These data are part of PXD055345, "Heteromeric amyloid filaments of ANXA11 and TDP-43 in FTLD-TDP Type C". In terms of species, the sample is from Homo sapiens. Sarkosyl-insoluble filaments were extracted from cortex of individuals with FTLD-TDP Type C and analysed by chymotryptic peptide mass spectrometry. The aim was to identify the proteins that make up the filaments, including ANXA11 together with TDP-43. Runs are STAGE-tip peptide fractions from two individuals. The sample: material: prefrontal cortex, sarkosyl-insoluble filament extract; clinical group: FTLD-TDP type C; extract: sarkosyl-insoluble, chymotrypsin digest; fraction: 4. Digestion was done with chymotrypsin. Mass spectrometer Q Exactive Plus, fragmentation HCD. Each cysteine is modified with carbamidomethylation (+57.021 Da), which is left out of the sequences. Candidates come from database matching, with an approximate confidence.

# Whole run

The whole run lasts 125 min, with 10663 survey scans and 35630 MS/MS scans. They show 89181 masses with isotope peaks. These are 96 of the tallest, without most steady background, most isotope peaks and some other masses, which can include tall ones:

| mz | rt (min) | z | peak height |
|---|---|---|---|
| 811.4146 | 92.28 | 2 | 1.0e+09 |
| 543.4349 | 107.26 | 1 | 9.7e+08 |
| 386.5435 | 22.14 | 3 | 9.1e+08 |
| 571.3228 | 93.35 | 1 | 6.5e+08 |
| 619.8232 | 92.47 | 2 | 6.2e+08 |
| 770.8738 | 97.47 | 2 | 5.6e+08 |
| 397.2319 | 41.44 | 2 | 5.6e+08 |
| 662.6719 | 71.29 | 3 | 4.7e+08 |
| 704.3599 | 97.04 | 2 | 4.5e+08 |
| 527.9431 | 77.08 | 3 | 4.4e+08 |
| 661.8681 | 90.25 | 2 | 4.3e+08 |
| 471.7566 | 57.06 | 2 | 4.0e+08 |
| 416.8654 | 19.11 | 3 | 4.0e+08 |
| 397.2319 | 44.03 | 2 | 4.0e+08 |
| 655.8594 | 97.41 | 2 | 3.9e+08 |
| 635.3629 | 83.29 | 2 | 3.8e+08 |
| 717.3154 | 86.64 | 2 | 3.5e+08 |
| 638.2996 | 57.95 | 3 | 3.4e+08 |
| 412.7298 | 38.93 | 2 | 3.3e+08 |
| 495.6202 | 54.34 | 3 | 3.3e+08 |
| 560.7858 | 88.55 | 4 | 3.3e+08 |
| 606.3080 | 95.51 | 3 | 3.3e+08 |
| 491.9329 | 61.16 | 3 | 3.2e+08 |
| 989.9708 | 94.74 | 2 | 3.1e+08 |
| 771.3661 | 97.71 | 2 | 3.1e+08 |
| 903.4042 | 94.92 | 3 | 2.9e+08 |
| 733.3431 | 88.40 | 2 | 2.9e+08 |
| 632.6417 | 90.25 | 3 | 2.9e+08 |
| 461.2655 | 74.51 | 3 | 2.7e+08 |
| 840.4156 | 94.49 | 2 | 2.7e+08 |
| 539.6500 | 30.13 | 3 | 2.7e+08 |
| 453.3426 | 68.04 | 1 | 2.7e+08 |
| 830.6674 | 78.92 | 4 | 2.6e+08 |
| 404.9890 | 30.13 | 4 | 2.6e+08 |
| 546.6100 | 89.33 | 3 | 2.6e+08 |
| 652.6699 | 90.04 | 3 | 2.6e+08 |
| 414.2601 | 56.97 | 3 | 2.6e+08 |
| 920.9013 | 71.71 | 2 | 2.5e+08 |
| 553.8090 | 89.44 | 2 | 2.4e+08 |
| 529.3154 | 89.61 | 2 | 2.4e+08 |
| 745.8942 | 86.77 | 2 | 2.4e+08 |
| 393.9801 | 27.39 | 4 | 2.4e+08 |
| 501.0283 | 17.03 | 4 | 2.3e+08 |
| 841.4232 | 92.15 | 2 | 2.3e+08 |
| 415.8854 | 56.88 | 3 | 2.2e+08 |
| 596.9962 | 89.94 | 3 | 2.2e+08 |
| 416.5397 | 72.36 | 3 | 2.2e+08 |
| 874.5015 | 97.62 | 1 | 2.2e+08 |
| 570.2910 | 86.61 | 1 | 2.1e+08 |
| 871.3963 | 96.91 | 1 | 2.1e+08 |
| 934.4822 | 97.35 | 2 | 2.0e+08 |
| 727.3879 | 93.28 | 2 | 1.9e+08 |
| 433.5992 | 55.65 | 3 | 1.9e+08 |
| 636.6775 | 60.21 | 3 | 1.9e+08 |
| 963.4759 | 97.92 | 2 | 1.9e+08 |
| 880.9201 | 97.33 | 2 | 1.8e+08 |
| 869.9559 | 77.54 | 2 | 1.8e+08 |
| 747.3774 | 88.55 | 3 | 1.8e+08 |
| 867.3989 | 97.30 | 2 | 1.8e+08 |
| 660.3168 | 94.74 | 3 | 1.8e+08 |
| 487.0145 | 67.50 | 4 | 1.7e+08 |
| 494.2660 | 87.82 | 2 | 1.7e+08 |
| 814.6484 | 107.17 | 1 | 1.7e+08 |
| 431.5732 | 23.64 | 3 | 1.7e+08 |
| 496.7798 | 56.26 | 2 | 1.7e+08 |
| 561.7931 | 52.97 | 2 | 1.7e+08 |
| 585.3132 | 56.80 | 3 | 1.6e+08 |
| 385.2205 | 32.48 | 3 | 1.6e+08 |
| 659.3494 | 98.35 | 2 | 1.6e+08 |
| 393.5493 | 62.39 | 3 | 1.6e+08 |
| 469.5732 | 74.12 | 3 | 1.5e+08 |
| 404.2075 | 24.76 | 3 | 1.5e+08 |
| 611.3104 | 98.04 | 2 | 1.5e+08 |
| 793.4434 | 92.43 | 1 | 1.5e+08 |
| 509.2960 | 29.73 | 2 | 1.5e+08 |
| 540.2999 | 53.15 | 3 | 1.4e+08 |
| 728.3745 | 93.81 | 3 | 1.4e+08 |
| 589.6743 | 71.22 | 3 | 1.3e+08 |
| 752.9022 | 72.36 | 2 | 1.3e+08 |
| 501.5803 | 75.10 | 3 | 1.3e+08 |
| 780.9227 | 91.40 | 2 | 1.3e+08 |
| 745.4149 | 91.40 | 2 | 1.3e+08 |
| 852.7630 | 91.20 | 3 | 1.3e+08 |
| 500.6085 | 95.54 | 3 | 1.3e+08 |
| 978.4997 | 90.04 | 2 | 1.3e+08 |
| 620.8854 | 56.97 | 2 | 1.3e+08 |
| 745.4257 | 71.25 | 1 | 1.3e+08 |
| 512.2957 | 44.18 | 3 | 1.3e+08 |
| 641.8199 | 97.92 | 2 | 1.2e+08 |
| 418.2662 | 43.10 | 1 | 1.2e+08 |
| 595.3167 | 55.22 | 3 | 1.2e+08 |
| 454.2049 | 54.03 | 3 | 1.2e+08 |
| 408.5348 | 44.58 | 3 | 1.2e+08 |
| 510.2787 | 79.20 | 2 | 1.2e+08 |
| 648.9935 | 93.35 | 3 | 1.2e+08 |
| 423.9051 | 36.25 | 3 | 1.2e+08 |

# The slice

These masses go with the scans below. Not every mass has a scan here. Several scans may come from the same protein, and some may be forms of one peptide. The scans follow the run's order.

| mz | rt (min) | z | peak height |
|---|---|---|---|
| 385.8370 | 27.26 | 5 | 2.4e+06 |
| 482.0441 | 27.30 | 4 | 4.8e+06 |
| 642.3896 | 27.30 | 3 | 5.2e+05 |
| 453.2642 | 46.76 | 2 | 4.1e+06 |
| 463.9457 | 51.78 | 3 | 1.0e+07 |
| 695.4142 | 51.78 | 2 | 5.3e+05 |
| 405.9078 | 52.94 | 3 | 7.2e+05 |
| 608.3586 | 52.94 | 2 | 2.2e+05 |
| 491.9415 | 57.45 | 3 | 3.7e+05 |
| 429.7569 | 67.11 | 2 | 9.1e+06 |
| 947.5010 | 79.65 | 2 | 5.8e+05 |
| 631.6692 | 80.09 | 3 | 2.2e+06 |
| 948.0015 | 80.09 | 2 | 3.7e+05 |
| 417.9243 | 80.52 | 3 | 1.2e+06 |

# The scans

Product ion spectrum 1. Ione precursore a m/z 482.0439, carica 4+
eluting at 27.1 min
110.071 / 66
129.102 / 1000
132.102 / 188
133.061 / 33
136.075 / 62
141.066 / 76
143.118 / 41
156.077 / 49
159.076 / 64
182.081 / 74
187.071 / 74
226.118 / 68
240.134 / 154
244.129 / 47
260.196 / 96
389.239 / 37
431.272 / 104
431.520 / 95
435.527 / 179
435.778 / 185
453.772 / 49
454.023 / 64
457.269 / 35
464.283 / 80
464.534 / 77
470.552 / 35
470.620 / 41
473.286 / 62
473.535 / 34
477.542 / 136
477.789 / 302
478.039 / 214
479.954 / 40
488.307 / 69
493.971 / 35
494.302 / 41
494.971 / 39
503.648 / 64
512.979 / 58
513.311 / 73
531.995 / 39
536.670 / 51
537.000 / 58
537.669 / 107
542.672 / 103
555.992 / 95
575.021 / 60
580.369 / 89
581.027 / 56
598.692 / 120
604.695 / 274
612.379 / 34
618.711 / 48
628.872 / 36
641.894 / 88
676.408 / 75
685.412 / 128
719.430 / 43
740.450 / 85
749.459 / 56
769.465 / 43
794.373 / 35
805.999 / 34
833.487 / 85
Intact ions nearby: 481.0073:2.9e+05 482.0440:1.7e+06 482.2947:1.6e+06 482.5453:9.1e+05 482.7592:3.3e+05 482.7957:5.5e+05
Candidates, best first:
#1 ADKKISPKRDKGLVEKL (99%)
Source protein: Trifunctional enzyme subunit alpha, mitochondrial (HADHA, P40939)
Fragment annotation: y(1) 132.102, y(2) 260.196, y(3) 389.239, y(4) 488.307, y(11)^2 641.894, y(12)^2 685.412, y(13)^3 494.971, y(14)^2 805.999, y(14)^3 537.669, y(15)^3 580.369, y(15)^4 435.527, y(16)^3 618.711, y(16)^4 464.283, b(2) 187.071, b(13)^2 719.430, b(13)^3 479.954, b(14)^3 512.979, b(15)^2 833.487, b(15)^3 555.992, b(16)^3 598.692, y(12)-H2O^2 676.408, a(2) 159.076, precursor-H2O^4 477.542, precursor-NH3^4 477.789, y(15)^4 iso1 435.778, y(16)^4 iso1 464.534, precursor-NH3^4 iso1 478.039, b(14)^3 iso1 513.311

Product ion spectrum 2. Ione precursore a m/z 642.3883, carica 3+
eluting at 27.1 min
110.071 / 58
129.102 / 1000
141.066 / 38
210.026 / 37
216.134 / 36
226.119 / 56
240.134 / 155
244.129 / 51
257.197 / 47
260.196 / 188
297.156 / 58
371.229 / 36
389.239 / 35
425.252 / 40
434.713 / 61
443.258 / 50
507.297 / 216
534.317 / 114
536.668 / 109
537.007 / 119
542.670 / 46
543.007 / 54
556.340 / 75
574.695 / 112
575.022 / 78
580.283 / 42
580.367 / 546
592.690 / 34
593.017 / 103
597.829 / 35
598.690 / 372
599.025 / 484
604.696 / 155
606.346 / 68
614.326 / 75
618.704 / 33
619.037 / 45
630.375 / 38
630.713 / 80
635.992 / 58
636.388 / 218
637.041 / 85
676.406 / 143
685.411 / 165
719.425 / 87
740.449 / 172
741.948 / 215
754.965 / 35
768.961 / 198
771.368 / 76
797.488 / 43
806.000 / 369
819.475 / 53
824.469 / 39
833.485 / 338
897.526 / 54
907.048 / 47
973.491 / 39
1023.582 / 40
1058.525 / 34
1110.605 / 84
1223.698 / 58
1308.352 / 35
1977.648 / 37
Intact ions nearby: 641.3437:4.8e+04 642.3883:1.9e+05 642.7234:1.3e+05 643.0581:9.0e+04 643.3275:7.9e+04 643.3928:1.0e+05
The same neutral mass as scan 1, in a different charge state and at about the same time. Recurring here: scan 1's b(13)^2, b(15)^2, y(2), y(3), y(12)^2, y(14)^2, y(15)^3 and y(16)^3.
Candidates, best first:
#1 ADKKISPKRDKGLVEKL (90%)
Source protein: Trifunctional enzyme subunit alpha, mitochondrial (HADHA, P40939)
Fragment annotation: y(2) 260.196, y(3) 389.239, y(12)^2 685.411, y(13)^2 741.948, y(14)^2 806.000, y(15)^3 580.367, y(16)^3 618.704, b(4) 443.258, b(5) 556.340, b(13)^2 719.425, b(14)^2 768.961, b(15)^2 833.485, b(16)^2 897.526, y(3)-H2O 371.229, y(12)-H2O^2 676.406, y(14)-NH3^2 797.488, b(3)-H2O 297.156, b(4)-H2O 425.252, b(15)-H2O^2 824.469, precursor-H2O^3 636.388, y(16)^3 iso1 619.037

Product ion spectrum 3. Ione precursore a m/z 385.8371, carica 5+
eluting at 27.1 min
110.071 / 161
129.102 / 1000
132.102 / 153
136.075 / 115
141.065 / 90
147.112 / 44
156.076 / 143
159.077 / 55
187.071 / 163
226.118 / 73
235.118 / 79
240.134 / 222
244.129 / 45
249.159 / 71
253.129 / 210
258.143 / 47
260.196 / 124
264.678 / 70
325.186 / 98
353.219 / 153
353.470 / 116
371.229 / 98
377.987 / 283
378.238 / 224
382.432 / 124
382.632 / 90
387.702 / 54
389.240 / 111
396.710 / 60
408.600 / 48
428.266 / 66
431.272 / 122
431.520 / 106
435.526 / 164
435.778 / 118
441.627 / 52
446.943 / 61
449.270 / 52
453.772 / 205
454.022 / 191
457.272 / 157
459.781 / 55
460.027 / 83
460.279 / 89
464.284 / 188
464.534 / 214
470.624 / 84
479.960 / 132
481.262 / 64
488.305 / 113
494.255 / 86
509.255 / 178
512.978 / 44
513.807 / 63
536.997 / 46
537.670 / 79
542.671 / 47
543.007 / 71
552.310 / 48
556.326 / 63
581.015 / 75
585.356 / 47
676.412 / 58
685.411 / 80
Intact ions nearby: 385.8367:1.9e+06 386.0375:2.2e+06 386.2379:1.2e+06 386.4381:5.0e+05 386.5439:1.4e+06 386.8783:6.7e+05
The same neutral mass as scan 1, at another charge and at about the same time. Shared peaks include scan 1's b(13)^3, b(14)^3, y(1), y(2), y(3), y(4), y(12)^2 and y(14)^3.
Candidates, best first:
#1 ADKKISPKRDKGLVEKL (99%)
Source protein: Trifunctional enzyme subunit alpha, mitochondrial (HADHA, P40939)
Fragment annotation: y(1) 132.102, y(2) 260.196, y(3) 389.240, y(4) 488.305, y(9)^3 353.219, y(11)^3 428.266, y(12)^2 685.411, y(12)^3 457.272, y(14)^3 537.670, b(2) 187.071, b(13)^3 479.960, b(14)^3 512.978, y(3)-H2O 371.229, y(12)-H2O^2 676.412, a(2) 159.077, precursor-NH3^5 382.432, precursor-NH3^5 iso1 382.632

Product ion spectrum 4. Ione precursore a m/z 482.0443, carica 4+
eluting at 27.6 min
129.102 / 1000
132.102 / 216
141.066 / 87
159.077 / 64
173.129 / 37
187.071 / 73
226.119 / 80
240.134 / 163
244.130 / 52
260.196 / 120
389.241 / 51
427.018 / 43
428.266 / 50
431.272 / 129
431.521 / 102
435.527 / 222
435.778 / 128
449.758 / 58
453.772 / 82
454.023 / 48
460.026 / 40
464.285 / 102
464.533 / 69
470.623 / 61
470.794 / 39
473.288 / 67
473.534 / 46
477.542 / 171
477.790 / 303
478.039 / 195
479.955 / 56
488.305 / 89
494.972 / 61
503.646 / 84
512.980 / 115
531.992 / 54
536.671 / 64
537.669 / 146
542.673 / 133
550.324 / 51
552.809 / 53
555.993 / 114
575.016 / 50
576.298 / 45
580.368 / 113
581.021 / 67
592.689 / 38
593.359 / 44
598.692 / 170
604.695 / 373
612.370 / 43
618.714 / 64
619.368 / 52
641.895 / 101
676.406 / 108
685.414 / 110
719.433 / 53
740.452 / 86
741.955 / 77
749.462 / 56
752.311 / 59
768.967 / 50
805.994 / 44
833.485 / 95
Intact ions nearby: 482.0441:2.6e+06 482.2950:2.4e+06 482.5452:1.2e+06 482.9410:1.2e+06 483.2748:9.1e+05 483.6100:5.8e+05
The same neutral mass as scan 3, at another charge and at about the same time. Recurring here: that scan's b(14)^3, y(1), y(2), y(3), y(4), y(11)^3, y(12)^2 and y(14)^3.
Candidates, best first:
#1 ADKKISPKRDKGLVEKL (99%)
Source protein: Trifunctional enzyme subunit alpha, mitochondrial (HADHA, P40939)
Fragment annotation: y(1) 132.102, y(2) 260.196, y(3) 389.241, y(4) 488.305, y(11)^2 641.895, y(11)^3 428.266, y(12)^2 685.414, y(13)^2 741.955, y(13)^3 494.972, y(14)^2 805.994, y(14)^3 537.669, y(15)^3 580.368, y(15)^4 435.527, y(16)^3 618.714, y(16)^4 464.285, b(2) 187.071, b(13)^2 719.433, b(13)^3 479.955, b(14)^2 768.967, b(14)^3 512.980, b(15)^2 833.485, b(15)^3 555.993, b(16)^3 598.692, y(12)-H2O^2 676.406, a(2) 159.077, precursor-H2O^4 477.542, precursor-NH3^4 477.790, y(15)^4 iso1 435.778, y(16)^4 iso1 464.533, precursor-NH3^4 iso1 478.039

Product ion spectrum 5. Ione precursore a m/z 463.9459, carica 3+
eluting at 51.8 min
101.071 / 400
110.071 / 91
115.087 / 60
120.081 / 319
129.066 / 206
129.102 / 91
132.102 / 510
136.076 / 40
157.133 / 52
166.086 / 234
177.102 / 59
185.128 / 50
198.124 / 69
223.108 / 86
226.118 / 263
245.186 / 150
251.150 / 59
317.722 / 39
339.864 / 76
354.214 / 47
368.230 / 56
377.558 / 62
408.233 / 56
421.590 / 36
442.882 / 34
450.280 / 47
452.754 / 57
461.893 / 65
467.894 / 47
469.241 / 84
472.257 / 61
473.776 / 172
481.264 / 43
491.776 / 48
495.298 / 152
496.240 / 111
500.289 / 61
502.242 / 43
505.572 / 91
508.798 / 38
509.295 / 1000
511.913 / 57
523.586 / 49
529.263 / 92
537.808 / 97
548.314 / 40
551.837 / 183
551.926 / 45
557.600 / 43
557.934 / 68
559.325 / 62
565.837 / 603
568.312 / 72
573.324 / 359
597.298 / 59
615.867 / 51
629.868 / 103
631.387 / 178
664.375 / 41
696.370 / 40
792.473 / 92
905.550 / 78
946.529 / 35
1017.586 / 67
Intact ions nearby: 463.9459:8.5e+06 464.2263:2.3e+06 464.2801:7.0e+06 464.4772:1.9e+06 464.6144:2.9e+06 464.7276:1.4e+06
Candidates, best first:
#1 GAPQKDVKHLAIL (98%)
Source protein: Trifunctional enzyme subunit alpha, mitochondrial (HADHA, P40939)
Fragment annotation: y(1) 132.102, y(2) 245.186, y(11)^2 631.387, b(2) 129.066, b(3) 226.118, b(6) 597.298, b(7) 696.370, b(9)^2 481.264, b(10)^2 537.808, b(11)^2 573.324, b(12)^2 629.868, b(9)-H2O^2 472.257, a(2) 101.071, a(3) 198.124, int PQK 354.214, int KHLA 450.280, int PQKD 469.241, int PQKDV 568.312, imm. H 110.071

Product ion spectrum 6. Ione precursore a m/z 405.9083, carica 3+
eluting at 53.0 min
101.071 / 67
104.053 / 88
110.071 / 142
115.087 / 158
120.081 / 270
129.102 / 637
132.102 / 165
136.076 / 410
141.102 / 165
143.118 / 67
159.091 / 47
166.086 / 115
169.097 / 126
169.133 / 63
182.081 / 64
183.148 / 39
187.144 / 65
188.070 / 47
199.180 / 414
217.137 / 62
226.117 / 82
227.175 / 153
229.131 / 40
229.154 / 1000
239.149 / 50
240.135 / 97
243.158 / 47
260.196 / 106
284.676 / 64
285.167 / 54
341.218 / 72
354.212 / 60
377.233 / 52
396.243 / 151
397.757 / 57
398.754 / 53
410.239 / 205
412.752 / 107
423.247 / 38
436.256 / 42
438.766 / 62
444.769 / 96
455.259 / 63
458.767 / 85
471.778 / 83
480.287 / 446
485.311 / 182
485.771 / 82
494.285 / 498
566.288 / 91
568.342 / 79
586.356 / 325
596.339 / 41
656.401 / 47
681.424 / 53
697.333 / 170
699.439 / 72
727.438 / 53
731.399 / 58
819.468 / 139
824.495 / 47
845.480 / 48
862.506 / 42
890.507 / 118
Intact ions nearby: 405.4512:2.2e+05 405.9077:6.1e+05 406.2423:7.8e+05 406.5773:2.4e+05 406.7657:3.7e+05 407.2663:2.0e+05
Candidates, best first:
#1 KQTKGLYPAPL (99%)
Source protein: Trifunctional enzyme subunit alpha, mitochondrial (HADHA, P40939)
Fragment annotation: y(1) 132.102, y(2) 229.154, y(9)^2 480.287, b(6) 656.401, b(7) 819.468, b(7)^2 410.239, b(8)^2 458.767, b(9)^2 494.285, b(2)-H2O 239.149, b(2)-NH3 240.135, b(2)-H2O^2 120.081, b(9)-NH3^2 485.771, int PA-CO 141.102, int PA 169.097, imm. Q 101.071, imm. Y 136.076

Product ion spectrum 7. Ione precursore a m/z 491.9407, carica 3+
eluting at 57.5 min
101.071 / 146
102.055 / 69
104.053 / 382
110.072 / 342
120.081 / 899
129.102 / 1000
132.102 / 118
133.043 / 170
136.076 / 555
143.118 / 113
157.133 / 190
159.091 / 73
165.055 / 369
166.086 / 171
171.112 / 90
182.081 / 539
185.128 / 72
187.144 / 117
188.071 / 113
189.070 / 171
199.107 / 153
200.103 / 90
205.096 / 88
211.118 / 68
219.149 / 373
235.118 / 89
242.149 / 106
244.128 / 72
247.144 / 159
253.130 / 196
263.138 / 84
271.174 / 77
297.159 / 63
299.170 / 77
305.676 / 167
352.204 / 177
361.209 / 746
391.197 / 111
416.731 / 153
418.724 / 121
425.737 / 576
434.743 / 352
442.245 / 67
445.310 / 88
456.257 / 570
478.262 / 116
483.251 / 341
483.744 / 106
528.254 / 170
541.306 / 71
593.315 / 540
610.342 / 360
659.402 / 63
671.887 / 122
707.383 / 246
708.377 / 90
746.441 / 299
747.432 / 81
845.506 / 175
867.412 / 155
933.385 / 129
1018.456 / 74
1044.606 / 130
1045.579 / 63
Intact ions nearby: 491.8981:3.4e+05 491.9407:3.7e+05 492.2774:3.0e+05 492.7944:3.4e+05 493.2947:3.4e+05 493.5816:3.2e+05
Candidates, best first:
#1 MGAGIAQVSVDKGLK (90%)
Source protein: Trifunctional enzyme subunit alpha, mitochondrial (HADHA, P40939)
Fragment annotation: y(4) 445.310, y(6) 659.402, y(7) 746.441, y(8) 845.506, y(10) 1044.606, y(14)^2 671.887, b(2) 189.070, y(1)-H2O 129.102, imm. Q 101.071, imm. M 104.053

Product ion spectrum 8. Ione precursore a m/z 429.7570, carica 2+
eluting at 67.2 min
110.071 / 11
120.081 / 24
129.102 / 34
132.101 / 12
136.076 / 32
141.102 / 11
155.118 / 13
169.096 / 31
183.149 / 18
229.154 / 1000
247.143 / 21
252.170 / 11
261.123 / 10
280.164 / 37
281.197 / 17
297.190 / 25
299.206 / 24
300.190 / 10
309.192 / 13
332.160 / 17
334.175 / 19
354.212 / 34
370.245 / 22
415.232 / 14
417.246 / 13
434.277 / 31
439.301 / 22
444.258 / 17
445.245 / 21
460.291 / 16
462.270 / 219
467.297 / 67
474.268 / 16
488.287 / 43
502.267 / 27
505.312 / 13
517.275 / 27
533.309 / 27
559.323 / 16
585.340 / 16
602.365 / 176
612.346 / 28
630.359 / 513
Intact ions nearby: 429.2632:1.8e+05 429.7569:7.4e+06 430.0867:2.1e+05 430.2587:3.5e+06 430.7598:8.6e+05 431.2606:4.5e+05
Against scan 6, this peptide measures about 357.20 Da lighter. Recurring here: scan 6's y(1) and y(2). Shifted by that mass, divided by the ion's charge: that scan's b(7) to 462.270 (b(4) here), b(8)^2 to 280.164 (b(5)^2 here).
Candidates, best first:
#1 KGLYPAPL (99%)
Source protein: Trifunctional enzyme subunit alpha, mitochondrial (HADHA, P40939)
Fragment annotation: y(1) 132.101, y(2) 229.154, y(3) 300.190, b(3) 299.206, b(4) 462.270, b(5) 559.323, b(5)^2 280.164, b(6) 630.359, b(2)-NH3 169.096, b(3)-H2O 281.197, b(4)-H2O 444.258, b(4)-NH3 445.245, b(6)-H2O 612.346, a(4) 434.277, a(6) 602.365, int YP 261.123, int YPA 332.160, int GLY 334.175, imm. Y 136.076

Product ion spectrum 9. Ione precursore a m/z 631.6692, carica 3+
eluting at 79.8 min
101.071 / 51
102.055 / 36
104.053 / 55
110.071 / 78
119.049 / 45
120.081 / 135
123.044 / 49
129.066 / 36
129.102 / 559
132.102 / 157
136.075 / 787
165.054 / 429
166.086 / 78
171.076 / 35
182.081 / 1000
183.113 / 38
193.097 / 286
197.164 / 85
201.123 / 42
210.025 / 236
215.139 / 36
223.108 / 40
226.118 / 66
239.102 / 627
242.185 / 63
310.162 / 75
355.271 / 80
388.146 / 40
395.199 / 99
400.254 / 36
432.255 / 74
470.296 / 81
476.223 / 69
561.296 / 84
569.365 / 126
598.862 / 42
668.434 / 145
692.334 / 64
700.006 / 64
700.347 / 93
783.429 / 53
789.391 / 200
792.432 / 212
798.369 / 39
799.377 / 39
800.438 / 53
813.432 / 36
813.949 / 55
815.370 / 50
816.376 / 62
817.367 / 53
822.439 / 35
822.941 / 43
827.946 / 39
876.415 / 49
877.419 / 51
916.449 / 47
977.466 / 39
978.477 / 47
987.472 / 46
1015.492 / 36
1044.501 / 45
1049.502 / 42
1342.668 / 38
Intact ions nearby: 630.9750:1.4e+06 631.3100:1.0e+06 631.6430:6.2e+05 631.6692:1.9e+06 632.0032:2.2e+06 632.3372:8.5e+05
Candidates, best first:
#1 KIIDVVKTGIEQGSDAGY (99%)
Source protein: Trifunctional enzyme subunit alpha, mitochondrial (HADHA, P40939)
Fragment annotation: y(1) 182.081, y(2) 239.102, b(2) 242.185, b(3) 355.271, b(4) 470.296, b(5) 569.365, b(6) 668.434, b(11)^2 598.862, b(15)^2 792.432, b(16)^2 827.946, b(15)-H2O^2 783.429, int AG 129.066, int QGSD 388.146, int KTGI 400.254, imm. Q 101.071, imm. E 102.055, imm. Y 136.075

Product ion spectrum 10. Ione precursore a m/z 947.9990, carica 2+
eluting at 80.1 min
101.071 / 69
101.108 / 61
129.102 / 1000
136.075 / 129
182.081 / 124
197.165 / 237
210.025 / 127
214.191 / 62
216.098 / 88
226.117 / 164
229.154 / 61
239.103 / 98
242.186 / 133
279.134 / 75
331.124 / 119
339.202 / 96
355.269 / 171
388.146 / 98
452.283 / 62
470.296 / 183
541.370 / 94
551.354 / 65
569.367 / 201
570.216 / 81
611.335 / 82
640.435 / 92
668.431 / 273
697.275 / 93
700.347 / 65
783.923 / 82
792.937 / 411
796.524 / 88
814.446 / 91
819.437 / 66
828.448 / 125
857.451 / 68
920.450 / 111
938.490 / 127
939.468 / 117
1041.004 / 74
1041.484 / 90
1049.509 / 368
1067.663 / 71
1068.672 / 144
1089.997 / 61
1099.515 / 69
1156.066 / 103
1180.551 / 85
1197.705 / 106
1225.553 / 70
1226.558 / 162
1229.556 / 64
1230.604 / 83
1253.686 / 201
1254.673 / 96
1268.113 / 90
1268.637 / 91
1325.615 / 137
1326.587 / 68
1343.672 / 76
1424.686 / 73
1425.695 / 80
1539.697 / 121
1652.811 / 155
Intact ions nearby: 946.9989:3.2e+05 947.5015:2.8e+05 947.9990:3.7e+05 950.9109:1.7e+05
Candidates, best first:
#1 KIIDVVKTGIEQ[+0.9840]GSDAGY via the M+1 peak (90%)
Source protein: Trifunctional enzyme subunit alpha, mitochondrial (HADHA, P40939)
Fragment annotation: y(1) 182.081, y(2) 239.103, y(12) 1226.558, y(13) 1325.615, y(14) 1424.686, y(15) 1539.697, y(16) 1652.811, b(2) 242.186, b(3) 355.269, b(4) 470.296, b(5) 569.367, b(6) 668.431, b(7) 796.524, b(10) 1067.663, b(15)^2 792.937, b(16)^2 828.448, b(4)-H2O 452.283, b(5)-H2O 551.354, b(15)-H2O^2 783.923, b(16)-H2O^2 819.437, a(1) 101.108, a(2) 214.191, a(5) 541.370, a(6) 640.435, precursor-H2O^2 938.490, int GSDA 331.124, imm. Y 136.075, b(10) iso1 1068.672, y(14) iso1 1425.695

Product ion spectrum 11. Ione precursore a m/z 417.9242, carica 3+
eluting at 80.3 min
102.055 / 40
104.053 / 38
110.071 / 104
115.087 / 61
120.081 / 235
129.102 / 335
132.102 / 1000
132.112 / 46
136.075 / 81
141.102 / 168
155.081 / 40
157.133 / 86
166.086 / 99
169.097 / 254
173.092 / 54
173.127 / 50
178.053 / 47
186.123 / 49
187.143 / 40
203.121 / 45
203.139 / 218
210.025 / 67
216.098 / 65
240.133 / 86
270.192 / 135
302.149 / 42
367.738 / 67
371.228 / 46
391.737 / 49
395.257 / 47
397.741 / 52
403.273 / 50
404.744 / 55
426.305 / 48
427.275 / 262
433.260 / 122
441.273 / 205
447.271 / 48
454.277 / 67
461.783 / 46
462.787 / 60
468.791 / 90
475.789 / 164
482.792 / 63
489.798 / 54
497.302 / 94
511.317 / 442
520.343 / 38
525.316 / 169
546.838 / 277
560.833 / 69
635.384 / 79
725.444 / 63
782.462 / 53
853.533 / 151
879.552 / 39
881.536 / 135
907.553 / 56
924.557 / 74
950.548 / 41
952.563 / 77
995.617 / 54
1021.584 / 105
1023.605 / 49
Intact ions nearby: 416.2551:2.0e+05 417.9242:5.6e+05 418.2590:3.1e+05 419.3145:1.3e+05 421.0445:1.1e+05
Candidates, best first:
#1 RLPKMVGVPAAL (99%)
Source protein: Trifunctional enzyme subunit alpha, mitochondrial (HADHA, P40939)
Fragment annotation: y(1) 132.102, y(2) 203.139, y(4) 371.228, b(2) 270.192, b(6) 725.444, b(7) 782.462, b(7)^2 391.737, b(8) 881.536, b(8)^2 441.273, b(9)^2 489.798, b(10)^2 525.316, b(11)^2 560.833, int PAA 240.133, imm. M 104.053

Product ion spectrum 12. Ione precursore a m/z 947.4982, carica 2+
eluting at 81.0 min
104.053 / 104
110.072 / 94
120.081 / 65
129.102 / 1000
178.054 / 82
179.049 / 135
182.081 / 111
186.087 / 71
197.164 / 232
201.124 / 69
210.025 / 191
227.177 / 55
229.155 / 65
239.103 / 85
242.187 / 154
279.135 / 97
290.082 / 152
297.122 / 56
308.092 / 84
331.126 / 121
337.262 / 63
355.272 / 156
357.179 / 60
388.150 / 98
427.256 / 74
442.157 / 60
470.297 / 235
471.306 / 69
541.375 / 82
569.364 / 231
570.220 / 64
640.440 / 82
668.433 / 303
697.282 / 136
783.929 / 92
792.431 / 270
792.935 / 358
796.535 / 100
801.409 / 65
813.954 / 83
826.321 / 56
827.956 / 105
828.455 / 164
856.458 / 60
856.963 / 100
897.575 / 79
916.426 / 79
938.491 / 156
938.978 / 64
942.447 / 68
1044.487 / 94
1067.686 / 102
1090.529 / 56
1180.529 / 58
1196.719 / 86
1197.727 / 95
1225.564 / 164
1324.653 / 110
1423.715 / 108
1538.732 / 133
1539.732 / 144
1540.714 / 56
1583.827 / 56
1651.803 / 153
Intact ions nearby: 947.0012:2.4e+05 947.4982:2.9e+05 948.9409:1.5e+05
Candidates, best first:
#1 KIIDVVKTGIEQGSDAGY via the M+1 peak (99%)
Source protein: Trifunctional enzyme subunit alpha, mitochondrial (HADHA, P40939)
Fragment annotation: y(1) 182.081, y(2) 239.103, y(7) 697.282, y(8) 826.321, y(12) 1225.564, y(13) 1324.653, y(14) 1423.715, y(15) 1538.732, y(16) 1651.803, b(2) 242.187, b(3) 355.272, b(4) 470.297, b(5) 569.364, b(6) 668.433, b(7) 796.535, b(8) 897.575, b(10) 1067.686, b(11) 1196.719, b(15)^2 792.431, b(16)^2 827.956, b(17)^2 856.458, b(3)-H2O 337.262, b(15)-NH3^2 783.929, a(5) 541.375, a(6) 640.440, precursor-NH3^2 938.491, int QG 186.087, int II 227.177, int GSDA 331.126, int QGSD 388.150, int IDVV 427.256, b(15)^2 iso1 792.935, b(16)^2 iso1 828.455, b(17)^2 iso1 856.963, b(11) iso1 1197.727, y(15) iso1 1539.732

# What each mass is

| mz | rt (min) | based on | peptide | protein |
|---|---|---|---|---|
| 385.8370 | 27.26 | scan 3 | ADKKISPKRDKGLVEKL | HADHA |
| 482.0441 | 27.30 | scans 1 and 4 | ADKKISPKRDKGLVEKL | HADHA |
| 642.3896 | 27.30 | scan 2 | ADKKISPKRDKGLVEKL | HADHA |
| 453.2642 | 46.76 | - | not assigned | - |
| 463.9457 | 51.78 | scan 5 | GAPQKDVKHLAIL | HADHA |
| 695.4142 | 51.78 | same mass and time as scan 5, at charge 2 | GAPQKDVKHLAIL | HADHA |
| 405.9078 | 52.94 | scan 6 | KQTKGLYPAPL | HADHA |
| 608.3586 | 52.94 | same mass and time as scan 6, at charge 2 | KQTKGLYPAPL | HADHA |
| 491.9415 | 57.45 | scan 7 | MGAGIAQVSVDKGLK | HADHA |
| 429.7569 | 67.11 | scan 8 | KGLYPAPL | HADHA |
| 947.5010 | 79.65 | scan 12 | KIIDVVKTGIEQGSDAGY via the M+1 peak | HADHA |
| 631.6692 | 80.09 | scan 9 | KIIDVVKTGIEQGSDAGY | HADHA |
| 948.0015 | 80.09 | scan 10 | KIIDVVKTGIEQ[+0.9840]GSDAGY via the M+1 peak | HADHA |
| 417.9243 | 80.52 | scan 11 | RLPKMVGVPAAL | HADHA |

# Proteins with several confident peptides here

- Scans 1, 2, 3, 4, 5, 6, 7, 8, 9, 10, 11 and 12: 7 peptides of Trifunctional enzyme subunit alpha, mitochondrial (HADHA, P40939). These scans cover residues 187-198, 252-268, 292-320, 355-367 and 372-386 of its 763 residues.